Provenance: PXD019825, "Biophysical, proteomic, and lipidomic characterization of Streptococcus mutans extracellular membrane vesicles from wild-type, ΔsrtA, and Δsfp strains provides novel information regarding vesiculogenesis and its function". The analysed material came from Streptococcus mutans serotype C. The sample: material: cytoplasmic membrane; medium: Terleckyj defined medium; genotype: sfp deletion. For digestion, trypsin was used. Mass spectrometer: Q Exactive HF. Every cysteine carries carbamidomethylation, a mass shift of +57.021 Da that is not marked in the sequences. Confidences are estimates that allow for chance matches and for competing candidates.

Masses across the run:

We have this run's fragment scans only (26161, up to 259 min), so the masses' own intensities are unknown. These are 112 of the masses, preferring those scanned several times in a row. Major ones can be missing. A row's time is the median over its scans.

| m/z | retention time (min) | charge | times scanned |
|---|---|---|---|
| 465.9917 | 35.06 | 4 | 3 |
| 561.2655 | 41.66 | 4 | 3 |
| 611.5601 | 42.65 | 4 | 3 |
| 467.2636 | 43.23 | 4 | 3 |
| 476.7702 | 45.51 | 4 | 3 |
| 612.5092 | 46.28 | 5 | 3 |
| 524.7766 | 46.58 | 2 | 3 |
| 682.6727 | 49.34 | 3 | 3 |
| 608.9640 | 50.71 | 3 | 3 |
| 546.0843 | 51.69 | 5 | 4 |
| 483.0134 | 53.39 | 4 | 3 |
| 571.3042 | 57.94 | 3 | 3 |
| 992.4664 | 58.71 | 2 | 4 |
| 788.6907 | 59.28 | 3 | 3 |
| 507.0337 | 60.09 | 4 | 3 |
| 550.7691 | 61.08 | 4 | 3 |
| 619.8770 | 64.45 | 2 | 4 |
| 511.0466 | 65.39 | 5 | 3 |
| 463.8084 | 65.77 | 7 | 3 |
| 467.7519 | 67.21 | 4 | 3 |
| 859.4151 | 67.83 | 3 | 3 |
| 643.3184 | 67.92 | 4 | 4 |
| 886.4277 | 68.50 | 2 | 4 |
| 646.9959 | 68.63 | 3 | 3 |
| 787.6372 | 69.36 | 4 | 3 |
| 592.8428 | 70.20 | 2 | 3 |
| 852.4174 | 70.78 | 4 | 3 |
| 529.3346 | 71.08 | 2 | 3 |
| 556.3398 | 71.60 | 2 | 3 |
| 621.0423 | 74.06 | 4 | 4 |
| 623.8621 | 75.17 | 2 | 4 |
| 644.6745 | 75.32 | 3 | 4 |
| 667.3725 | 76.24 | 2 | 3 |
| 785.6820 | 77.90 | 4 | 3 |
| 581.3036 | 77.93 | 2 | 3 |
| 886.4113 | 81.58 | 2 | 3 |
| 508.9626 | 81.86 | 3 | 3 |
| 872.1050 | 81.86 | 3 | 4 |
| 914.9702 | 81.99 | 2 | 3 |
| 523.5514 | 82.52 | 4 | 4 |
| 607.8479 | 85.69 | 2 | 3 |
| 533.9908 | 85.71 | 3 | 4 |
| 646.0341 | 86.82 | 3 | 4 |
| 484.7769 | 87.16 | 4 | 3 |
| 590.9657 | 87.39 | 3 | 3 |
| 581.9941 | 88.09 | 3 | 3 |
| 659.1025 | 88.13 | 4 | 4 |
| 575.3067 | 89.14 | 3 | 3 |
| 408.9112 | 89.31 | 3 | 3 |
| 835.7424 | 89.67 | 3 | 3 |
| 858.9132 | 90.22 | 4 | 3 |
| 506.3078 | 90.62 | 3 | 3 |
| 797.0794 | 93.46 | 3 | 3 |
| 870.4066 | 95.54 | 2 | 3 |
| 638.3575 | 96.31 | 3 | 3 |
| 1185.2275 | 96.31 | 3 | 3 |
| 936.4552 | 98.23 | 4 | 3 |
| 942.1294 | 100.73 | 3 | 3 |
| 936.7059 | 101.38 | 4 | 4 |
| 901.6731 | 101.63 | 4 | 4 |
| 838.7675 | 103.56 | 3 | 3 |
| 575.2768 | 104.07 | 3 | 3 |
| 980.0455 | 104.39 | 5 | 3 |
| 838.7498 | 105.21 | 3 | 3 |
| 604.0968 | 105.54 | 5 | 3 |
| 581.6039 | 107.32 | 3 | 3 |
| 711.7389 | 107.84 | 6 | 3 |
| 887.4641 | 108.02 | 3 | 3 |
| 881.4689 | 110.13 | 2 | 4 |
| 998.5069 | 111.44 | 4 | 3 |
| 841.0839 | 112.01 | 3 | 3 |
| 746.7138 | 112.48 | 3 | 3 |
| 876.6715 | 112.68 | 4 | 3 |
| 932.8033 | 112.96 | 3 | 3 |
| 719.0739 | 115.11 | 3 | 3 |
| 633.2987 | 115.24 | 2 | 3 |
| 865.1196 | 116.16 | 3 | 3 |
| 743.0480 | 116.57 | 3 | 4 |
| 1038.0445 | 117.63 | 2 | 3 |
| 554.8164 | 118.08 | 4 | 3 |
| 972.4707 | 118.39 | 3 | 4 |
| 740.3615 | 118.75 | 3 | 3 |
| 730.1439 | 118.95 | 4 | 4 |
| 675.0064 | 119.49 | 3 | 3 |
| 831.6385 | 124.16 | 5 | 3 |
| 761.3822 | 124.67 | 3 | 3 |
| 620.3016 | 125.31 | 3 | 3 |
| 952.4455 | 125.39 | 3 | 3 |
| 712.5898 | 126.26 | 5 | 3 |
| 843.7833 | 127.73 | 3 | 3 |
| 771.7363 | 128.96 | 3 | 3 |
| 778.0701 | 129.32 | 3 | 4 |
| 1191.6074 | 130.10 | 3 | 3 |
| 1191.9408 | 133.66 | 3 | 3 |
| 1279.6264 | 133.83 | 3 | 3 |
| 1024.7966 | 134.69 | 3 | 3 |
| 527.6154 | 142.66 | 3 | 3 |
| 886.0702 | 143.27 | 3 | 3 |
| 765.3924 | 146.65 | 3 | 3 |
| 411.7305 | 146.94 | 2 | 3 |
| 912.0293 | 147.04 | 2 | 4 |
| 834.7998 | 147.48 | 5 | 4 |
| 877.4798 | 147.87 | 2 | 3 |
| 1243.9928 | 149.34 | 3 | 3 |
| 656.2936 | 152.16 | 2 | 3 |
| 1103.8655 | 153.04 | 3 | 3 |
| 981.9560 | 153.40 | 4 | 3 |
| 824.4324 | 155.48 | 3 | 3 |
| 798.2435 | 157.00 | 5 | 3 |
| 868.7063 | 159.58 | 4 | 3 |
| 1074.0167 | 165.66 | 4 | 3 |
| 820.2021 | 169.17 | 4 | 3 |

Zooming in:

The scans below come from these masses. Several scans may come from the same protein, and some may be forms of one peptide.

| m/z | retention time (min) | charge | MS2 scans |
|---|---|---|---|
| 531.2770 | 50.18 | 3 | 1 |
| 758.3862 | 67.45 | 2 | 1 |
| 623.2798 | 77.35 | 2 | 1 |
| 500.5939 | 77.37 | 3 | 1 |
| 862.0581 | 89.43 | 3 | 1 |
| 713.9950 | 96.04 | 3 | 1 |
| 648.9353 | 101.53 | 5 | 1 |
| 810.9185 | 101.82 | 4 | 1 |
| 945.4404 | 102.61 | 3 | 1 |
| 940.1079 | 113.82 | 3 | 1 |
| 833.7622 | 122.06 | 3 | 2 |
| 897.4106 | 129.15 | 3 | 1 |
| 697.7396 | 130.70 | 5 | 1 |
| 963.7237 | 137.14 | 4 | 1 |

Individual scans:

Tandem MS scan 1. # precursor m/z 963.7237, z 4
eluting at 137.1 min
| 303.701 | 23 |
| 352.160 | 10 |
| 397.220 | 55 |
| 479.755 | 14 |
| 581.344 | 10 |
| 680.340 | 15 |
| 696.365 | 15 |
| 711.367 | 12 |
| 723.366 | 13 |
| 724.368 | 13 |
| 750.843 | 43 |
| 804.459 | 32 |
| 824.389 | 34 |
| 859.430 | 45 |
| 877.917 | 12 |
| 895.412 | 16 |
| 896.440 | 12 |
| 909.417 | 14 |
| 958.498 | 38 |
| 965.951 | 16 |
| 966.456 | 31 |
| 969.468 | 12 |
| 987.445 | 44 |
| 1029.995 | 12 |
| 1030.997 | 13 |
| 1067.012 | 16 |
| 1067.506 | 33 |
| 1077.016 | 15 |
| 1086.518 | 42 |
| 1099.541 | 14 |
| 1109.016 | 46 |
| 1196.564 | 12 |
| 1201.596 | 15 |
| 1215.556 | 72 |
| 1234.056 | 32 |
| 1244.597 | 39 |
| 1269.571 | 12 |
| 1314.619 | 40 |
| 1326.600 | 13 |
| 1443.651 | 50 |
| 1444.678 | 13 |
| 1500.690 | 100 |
Interpreted peaks: 680.340 = y5; 1500.690 = y12; 750.843 = y12²⁺; 909.417 = y15²⁺; 965.951 = y16²⁺; 1029.995 = y18²⁺; 1109.016 = y20²⁺; 1234.056 = y22²⁺; 1269.571 = y23²⁺; 1077.016 = y20-CH4SO²⁺; 397.220 = int PIW; 581.344 = int PIWIA; 696.365 = int PIWIAD; 966.456 = y16²⁺ M+1
Putative peptide: EIPIWIADYVLASYGTGAIM[Oxidation]AVPAHDERDWEFAK with an M+1 precursor, low
Source protein: Leucine--tRNA ligase (leuS, Q8DS85), if the peptide is right

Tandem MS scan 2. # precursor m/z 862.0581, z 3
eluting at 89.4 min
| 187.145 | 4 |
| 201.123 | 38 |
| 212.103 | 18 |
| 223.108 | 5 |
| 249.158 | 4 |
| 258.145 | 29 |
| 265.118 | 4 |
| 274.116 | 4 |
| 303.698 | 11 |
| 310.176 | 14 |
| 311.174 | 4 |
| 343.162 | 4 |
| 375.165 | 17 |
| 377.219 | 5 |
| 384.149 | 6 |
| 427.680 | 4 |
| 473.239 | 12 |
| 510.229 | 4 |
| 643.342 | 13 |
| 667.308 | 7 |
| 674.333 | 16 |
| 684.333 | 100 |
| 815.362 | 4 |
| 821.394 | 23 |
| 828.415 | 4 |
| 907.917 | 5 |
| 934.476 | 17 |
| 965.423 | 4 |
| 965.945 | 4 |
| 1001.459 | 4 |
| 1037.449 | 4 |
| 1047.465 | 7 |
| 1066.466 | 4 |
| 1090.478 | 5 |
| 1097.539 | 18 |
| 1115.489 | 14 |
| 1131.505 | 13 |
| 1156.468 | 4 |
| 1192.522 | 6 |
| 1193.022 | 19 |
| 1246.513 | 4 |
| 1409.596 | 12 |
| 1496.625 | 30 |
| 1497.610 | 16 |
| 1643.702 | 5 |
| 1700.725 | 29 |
Interpreted peaks: 310.176 = y2; 473.239 = y3; 684.333 = y5; 1001.459 = y8; 1115.489 = y9; 907.917 = y14²⁺; 965.423 = y15²⁺; 1090.478 = y17²⁺; 1192.522 = y19²⁺; 201.123 = b2; 258.145 = b3; 667.308 = y5-NH3; 1047.465 = b18-H2O²⁺; 212.103 = int PN; 375.165 = int PNY
Putative peptide: SLGFSYDWDREINTTDPNYYK, high
Source protein: Leucine--tRNA ligase (leuS, Q8DS85)

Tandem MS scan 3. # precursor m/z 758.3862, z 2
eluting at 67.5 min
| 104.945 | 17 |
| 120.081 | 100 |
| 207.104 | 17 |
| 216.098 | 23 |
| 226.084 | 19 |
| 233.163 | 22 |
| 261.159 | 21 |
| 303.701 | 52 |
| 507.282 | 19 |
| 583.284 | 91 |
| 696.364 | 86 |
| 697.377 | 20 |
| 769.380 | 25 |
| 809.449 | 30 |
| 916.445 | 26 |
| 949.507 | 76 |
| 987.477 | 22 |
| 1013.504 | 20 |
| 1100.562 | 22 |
Interpreted peaks: 583.284 = y5; 696.364 = y6; 809.449 = y7; 1013.504 = y9; 261.159 = b2; 949.507 = y9-CH4SO; 233.163 = a2; 120.081 = immonium F
Putative peptide: LFNQGM[Oxidation]ILGTSYR, fairly high
Source protein: Leucine--tRNA ligase (leuS, Q8DS85)

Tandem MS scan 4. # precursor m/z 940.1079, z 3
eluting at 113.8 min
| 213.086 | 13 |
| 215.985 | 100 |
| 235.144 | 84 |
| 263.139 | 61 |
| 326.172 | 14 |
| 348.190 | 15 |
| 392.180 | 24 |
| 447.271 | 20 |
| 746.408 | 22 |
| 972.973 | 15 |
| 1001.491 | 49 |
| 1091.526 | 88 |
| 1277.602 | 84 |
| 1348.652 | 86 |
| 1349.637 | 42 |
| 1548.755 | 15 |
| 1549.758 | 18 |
Interpreted peaks: 447.271 = y4; 746.408 = y7; 1091.526 = y10; 1277.602 = y11; 1348.652 = y12; 1548.755 = y14; 972.973 = y18²⁺; 1001.491 = y19²⁺; 263.139 = b2; 392.180 = b3; 235.144 = a2; 326.172 = int PLD; 1549.758 = y14 M+1
Putative peptide: VYEMFM[Oxidation]GPLDASIAWSEEGLEGSRK, low; or VYEM[Oxidation]FMGPLDASIAWSEEGLEGSRK, very low
The site of the modification is ambiguous.
Source protein: Leucine--tRNA ligase (leuS, Q8DS85)

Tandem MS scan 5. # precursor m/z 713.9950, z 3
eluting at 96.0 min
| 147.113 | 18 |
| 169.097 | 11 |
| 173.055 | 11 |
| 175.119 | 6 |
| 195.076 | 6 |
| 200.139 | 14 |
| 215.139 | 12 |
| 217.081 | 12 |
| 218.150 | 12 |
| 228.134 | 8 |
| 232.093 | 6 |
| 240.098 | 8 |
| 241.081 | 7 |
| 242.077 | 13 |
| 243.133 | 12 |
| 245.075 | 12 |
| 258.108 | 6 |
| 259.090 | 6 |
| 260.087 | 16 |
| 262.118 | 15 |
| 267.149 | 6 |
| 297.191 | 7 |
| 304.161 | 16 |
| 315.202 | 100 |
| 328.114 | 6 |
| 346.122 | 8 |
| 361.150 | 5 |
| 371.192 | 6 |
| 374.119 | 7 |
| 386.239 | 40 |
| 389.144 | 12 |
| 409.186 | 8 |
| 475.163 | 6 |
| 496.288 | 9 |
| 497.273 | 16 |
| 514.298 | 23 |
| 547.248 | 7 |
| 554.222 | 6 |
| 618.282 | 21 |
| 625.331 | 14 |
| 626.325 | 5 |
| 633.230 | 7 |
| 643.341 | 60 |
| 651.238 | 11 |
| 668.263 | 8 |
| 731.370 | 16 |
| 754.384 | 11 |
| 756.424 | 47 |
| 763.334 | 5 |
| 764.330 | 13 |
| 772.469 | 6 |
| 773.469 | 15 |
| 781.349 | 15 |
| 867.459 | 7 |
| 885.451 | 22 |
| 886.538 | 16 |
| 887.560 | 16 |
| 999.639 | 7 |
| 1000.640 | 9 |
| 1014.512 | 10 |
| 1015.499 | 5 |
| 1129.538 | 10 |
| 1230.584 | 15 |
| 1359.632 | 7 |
Interpreted peaks: 147.113 = y1; 218.150 = y2; 315.202 = y3; 386.239 = y4; 514.298 = y5; 643.341 = y6; 756.424 = y7; 1014.512 = y9; 1129.538 = y10; 1230.584 = y11; 1359.632 = y12; 173.055 = b2; 260.087 = b3; 554.222 = b5; 668.263 = b6; 781.349 = b7; 200.139 = y2-H2O; 297.191 = y3-H2O; 497.273 = y5-NH3; 625.331 = y6-H2O; 867.459 = y8-H2O; 242.077 = b3-H2O; 389.144 = b4-H2O; 651.238 = b6-NH3; 763.334 = b7-H2O; 764.330 = b7-NH3; 232.093 = a3; 169.097 = int AP; 215.139 = int IE-CO; 217.081 = int TD; 228.134 = int NI; 240.098 = int EQ-H2O; 241.081 = int EE-H2O; 243.133 = int IE; 245.075 = int DE; 258.108 = int EQ; 259.090 = int EE; 262.118 = int FN; 328.114 = int ETD-H2O; 346.122 = int ETD; 371.192 = int LEQ; 374.119 = int DEE; 409.186 = int FFN; 475.163 = int ETDE
Putative peptide: DGSFFNIETDEELEQAPAK, high
Source protein: Leucine--tRNA ligase (leuS, Q8DS85)

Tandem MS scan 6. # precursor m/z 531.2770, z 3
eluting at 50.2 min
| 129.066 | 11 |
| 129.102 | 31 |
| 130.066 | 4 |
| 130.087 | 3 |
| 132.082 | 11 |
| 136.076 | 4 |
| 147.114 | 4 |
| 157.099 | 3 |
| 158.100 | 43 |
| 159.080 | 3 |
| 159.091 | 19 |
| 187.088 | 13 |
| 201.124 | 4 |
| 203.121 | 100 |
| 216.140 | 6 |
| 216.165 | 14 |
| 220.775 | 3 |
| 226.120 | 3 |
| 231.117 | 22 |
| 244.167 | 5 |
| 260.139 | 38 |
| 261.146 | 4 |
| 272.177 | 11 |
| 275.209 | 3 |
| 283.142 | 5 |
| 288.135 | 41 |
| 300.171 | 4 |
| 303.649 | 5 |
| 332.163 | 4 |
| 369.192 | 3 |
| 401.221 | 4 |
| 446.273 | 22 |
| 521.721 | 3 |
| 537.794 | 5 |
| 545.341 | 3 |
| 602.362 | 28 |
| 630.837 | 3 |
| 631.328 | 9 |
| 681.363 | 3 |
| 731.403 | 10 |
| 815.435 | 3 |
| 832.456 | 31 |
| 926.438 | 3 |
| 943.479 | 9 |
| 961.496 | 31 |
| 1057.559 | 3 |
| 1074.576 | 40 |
Interpreted peaks: 147.114 = y1; 275.209 = y2; 446.273 = y4; 545.341 = y5; 602.362 = y6; 731.403 = y7; 832.456 = y8; 961.496 = y9; 1074.576 = y10; 537.794 = y10²⁺; 630.837 = y11²⁺; 681.363 = y12²⁺; 231.117 = b2; 332.163 = b3; 631.328 = b5; 129.102 = y1-H2O; 130.087 = y1-NH3; 815.435 = y8-NH3; 943.479 = y9-H2O; 1057.559 = y10-NH3; 203.121 = a2; 157.099 = int GV; 201.124 = int VT; 260.139 = int TW-CO; 272.177 = int WL-CO; 288.135 = int TW; 300.171 = int WL; 401.221 = int TWL; 159.091 = immonium W
Putative peptide: MVTWLETEGVGNKK, high
Source protein: Leucine--tRNA ligase (leuS, Q8DS85)

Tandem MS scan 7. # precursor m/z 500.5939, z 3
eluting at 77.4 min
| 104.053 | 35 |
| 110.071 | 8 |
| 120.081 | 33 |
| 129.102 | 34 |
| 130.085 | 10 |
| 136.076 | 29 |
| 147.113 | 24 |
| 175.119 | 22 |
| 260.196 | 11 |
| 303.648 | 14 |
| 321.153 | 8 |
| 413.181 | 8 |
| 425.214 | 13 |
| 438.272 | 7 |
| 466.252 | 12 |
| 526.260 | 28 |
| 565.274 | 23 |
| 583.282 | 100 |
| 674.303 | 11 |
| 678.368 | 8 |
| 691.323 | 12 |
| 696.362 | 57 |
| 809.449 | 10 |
Compared with scan 3, this peptide measures about 16.00 Da lighter. Recurring here: scan 3's y5, y6 and y7.
Interpreted peaks: 175.119 = y1; 425.214 = y3; 526.260 = y4; 583.282 = y5; 696.362 = y6; 809.449 = y7; 691.323 = b6; 321.153 = y2-NH3; 565.274 = y5-H2O; 674.303 = b6-NH3; 104.053 = immonium M; 120.081 = immonium F; 136.076 = immonium Y
Putative peptide: LFNQGMILGTSYR, high
Source protein: Leucine--tRNA ligase (leuS, Q8DS85)

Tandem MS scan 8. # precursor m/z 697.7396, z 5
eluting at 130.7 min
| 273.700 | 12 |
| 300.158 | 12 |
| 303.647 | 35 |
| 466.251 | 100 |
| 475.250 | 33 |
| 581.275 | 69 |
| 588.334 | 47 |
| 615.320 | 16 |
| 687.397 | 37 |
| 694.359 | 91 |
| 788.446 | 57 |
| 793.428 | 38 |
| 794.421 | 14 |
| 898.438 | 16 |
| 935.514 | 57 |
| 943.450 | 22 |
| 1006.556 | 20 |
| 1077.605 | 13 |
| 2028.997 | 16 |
Interpreted peaks: none made
Putative peptide: no peptide assigned
Part of the spectrum fits: ALHDNFSIKEGLM[Oxidation]TTIHAYTGDQMVLDGPHR, charge 5, m/z 697.54; its peaks: 466.251 = y4; 581.275 = y5; 694.359 = y6; 793.428 = y7; 898.438 = b8

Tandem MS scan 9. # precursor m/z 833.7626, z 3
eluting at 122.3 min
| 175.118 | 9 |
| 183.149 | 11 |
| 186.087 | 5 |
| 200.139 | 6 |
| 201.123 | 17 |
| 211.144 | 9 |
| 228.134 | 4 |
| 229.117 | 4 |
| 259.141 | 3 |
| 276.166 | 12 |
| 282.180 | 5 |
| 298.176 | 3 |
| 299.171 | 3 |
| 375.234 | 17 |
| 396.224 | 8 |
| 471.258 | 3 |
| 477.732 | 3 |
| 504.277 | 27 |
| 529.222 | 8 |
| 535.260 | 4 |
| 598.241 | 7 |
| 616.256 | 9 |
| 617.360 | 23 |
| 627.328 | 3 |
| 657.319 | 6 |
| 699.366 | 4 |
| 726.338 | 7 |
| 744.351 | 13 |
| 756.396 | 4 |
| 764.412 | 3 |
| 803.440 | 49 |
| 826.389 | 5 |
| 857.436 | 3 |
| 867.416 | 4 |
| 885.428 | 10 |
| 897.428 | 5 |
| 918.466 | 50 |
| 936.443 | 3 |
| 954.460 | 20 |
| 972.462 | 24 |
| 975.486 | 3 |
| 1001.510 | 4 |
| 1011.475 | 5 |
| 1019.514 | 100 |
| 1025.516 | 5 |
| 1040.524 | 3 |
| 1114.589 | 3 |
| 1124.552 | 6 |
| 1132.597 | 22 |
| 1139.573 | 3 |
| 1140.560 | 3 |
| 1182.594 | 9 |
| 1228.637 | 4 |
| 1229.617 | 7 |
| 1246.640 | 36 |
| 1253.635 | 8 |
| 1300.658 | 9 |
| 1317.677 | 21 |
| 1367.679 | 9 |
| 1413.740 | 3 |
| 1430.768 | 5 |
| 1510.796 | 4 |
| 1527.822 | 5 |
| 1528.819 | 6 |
Interpreted peaks: 175.118 = y1; 276.166 = y2; 375.234 = y3; 504.277 = y4; 617.360 = y5; 803.440 = y6; 918.466 = y7; 1019.514 = y8; 1132.597 = y9; 1246.640 = y10; 1317.677 = y11; 1430.768 = y12; 1527.822 = y13; 764.412 = y13²⁺; 229.117 = b2; 699.366 = b7; 885.428 = b9; 972.462 = b10; 535.260 = b11²⁺; 1182.594 = b12; 1253.635 = b13; 627.328 = b13²⁺; 1367.679 = b14; 259.141 = y2-NH3; 1001.510 = y8-H2O; 1114.589 = y9-H2O; 1228.637 = y10-H2O; 1229.617 = y10-NH3; 1300.658 = y11-NH3; 1413.740 = y12-NH3; 1510.796 = y13-NH3; 867.416 = b9-H2O; 954.460 = b10-H2O; 477.732 = b10-H2O²⁺; 201.123 = a2; 857.436 = a9; 183.149 = int PL-CO; 186.087 = int AN; 200.139 = int NL-CO; 211.144 = int PL; 228.134 = int NL; 282.180 = int PLA; 298.176 = int SPL; 299.171 = int LAN; 396.224 = int PLAN; 529.222 = int PSGTGE; 1528.819 = y13 M+1
Putative peptide: DIKPSGTGESPLANLTDWLEVTR, high
Source protein: Leucine--tRNA ligase (leuS, Q8DS85)

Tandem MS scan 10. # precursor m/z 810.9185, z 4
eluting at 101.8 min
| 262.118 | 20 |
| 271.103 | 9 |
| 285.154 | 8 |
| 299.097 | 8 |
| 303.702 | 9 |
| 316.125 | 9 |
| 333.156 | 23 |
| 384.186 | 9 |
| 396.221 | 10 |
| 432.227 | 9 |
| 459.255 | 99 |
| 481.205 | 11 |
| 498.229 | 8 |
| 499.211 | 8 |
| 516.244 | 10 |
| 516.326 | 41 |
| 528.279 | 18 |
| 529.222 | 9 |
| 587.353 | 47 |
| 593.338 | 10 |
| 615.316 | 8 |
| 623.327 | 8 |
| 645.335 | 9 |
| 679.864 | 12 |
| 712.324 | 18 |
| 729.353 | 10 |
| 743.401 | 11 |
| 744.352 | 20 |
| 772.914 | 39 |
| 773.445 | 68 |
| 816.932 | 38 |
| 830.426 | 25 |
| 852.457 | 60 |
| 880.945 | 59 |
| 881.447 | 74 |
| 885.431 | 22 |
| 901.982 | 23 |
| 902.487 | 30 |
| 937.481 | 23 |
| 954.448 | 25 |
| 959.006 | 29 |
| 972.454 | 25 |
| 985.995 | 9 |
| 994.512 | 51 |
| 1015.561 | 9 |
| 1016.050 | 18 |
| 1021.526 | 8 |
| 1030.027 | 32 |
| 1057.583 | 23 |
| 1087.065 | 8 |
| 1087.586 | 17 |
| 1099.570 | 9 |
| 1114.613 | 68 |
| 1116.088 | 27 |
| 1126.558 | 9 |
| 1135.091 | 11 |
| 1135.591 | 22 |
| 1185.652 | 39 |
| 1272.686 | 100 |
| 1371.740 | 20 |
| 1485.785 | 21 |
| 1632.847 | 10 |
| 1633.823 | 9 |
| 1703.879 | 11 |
Against scan 9, the neutral mass is about 741.38 Da heavier. Shared peaks include scan 9's b9 and b10. Moved by the same mass, divided by the ion's charge: that scan's y13²⁺ to 1135.091 (y20²⁺ here).
Interpreted peaks: 516.326 = y5; 623.327 = y11²⁺; 679.864 = y12²⁺; 772.914 = y13²⁺; 830.426 = y14²⁺; 880.945 = y15²⁺; 937.481 = y16²⁺; 994.512 = y17²⁺; 1030.027 = y18²⁺; 1135.091 = y20²⁺; 885.431 = b9; 972.454 = b10; 1099.570 = y10-NH3; 985.995 = y17-NH3²⁺; 1021.526 = y18-NH3²⁺; 954.448 = b10-H2O; 396.221 = int PLAN; 516.244 = int LTDW; 528.279 = int WLEV; 529.222 = int PSGTGE; 881.447 = y15²⁺ M+1; 1135.591 = y20²⁺ M+1
Putative peptide: DIKPSGTGESPLANLTDWLEVTREDGVKGR, fairly high
Source protein: Leucine--tRNA ligase (leuS, Q8DS85)

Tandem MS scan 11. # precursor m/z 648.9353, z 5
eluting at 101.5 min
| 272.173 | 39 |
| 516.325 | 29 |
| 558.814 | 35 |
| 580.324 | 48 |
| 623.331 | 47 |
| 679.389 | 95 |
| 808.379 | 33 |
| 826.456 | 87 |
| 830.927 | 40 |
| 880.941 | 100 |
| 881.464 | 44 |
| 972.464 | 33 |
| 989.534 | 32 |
The same neutral mass as scan 10, at another charge and at about the same time. Shared peaks include scan 10's b10, y5 and y11²⁺.
Interpreted peaks: 516.325 = y5; 558.814 = y10²⁺; 623.331 = y11²⁺; 972.464 = b10
Putative peptide: DIKPSGTGESPLANLTDWLEVTREDGVKGR, low
Source protein: Leucine--tRNA ligase (leuS, Q8DS85), if the peptide is right

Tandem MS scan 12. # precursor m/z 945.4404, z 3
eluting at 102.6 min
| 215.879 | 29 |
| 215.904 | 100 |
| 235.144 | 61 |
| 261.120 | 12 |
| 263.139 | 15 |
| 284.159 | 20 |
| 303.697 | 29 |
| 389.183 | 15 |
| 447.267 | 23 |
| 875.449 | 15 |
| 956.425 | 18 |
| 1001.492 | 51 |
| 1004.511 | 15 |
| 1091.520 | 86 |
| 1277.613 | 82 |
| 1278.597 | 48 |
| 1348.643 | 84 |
Interpreted peaks: 447.267 = y4; 875.449 = y8; 1004.511 = y9; 1091.520 = y10; 1277.613 = y11; 1348.643 = y12; 1001.492 = y19²⁺; 263.139 = b2; 235.144 = a2
Putative peptide: VYEM[Oxidation]FM[Oxidation]GPLDASIAWSEEGLEGSRK, fairly high
Source protein: Leucine--tRNA ligase (leuS, Q8DS85)

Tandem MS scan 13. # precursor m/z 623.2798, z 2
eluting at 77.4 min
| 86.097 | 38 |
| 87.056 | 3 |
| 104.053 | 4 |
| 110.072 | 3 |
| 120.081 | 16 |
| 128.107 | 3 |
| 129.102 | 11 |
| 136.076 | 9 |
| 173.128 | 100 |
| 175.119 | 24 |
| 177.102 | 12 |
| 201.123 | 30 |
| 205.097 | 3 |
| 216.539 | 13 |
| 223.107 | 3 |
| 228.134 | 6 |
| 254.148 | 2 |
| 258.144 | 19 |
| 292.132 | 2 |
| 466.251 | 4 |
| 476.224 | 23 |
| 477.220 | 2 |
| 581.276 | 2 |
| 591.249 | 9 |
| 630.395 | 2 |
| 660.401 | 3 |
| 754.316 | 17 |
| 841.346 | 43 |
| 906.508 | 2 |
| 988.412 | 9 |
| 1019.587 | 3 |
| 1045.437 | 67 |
Interpreted peaks: 175.119 = y1; 476.224 = y3; 591.249 = y4; 754.316 = y5; 841.346 = y6; 988.412 = y7; 1045.437 = y8; 201.123 = b2; 258.144 = b3; 173.128 = a2; 177.102 = int GF-CO; 205.097 = int GF; 86.097 = immonium L/I; 120.081 = immonium F; 136.076 = immonium Y
Putative peptide: SLGFSYDWDR, high
Source protein: Leucine--tRNA ligase (leuS, Q8DS85)

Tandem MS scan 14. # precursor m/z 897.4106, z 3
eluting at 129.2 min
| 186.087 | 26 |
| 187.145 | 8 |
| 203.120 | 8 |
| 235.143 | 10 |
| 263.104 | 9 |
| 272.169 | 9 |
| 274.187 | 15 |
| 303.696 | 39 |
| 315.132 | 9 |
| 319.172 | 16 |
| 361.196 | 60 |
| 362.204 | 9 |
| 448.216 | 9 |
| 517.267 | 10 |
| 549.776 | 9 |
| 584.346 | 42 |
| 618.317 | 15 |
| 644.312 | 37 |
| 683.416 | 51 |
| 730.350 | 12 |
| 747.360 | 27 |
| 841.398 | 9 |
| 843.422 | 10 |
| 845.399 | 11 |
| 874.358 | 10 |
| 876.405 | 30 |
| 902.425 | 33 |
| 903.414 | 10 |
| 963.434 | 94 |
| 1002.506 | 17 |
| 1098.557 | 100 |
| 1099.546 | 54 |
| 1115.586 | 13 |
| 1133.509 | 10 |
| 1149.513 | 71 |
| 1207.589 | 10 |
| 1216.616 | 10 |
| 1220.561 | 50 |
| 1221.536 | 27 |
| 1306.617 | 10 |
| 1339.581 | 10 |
Interpreted peaks: 319.172 = y3; 448.216 = y4; 618.317 = y6; 747.360 = y7; 876.405 = y8; 963.434 = y9; 1149.513 = y10; 1220.561 = y11; 1339.581 = b12-H2O; 235.143 = a2
Putative peptide: VYEM[Oxidation]FMGPLDASIAWSEEGLEGSR, low; or VYEMFM[Oxidation]GPLDASIAWSEEGLEGSR, very low
The site of the modification is ambiguous.
Source protein: Leucine--tRNA ligase (leuS, Q8DS85)

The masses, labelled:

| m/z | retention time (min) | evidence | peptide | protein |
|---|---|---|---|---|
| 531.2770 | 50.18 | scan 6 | MVTWLETEGVGNKK | leuS |
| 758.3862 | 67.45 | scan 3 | LFNQGM[Oxidation]ILGTSYR | leuS |
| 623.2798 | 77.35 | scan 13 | SLGFSYDWDR | leuS |
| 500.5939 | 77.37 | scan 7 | LFNQGMILGTSYR | leuS |
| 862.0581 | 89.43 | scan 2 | SLGFSYDWDREINTTDPNYYK | leuS |
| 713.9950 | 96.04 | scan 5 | DGSFFNIETDEELEQAPAK | leuS |
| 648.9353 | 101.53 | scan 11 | DIKPSGTGESPLANLTDWLEVTREDGVKGR (uncertain) | leuS, if the peptide is right |
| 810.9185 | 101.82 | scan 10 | DIKPSGTGESPLANLTDWLEVTREDGVKGR | leuS |
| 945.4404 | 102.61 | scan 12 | VYEM[Oxidation]FM[Oxidation]GPLDASIAWSEEGLEGSRK | leuS |
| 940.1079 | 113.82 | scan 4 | VYEMFM[Oxidation]GPLDASIAWSEEGLEGSRK (site uncertain) | leuS |
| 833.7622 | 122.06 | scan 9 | DIKPSGTGESPLANLTDWLEVTR | leuS |
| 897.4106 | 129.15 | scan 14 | VYEM[Oxidation]FMGPLDASIAWSEEGLEGSR (site uncertain) | leuS |
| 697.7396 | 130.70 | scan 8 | unassigned | - |
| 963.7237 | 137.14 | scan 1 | EIPIWIADYVLASYGTGAIM[Oxidation]AVPAHDERDWEFAK with an M+1 precursor (uncertain) | leuS, if the peptide is right |

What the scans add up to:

- Scans 2, 3, 4, 5, 6, 7, 9, 10, 12, 13 and 14: 9 peptides of Leucine--tRNA ligase (leuS, Q8DS85). These scans cover residues 114-134, 396-409, 456-485, 564-576, 592-610 and 635-659 of its 833 residues. Scans 1 and 11 may belong here too.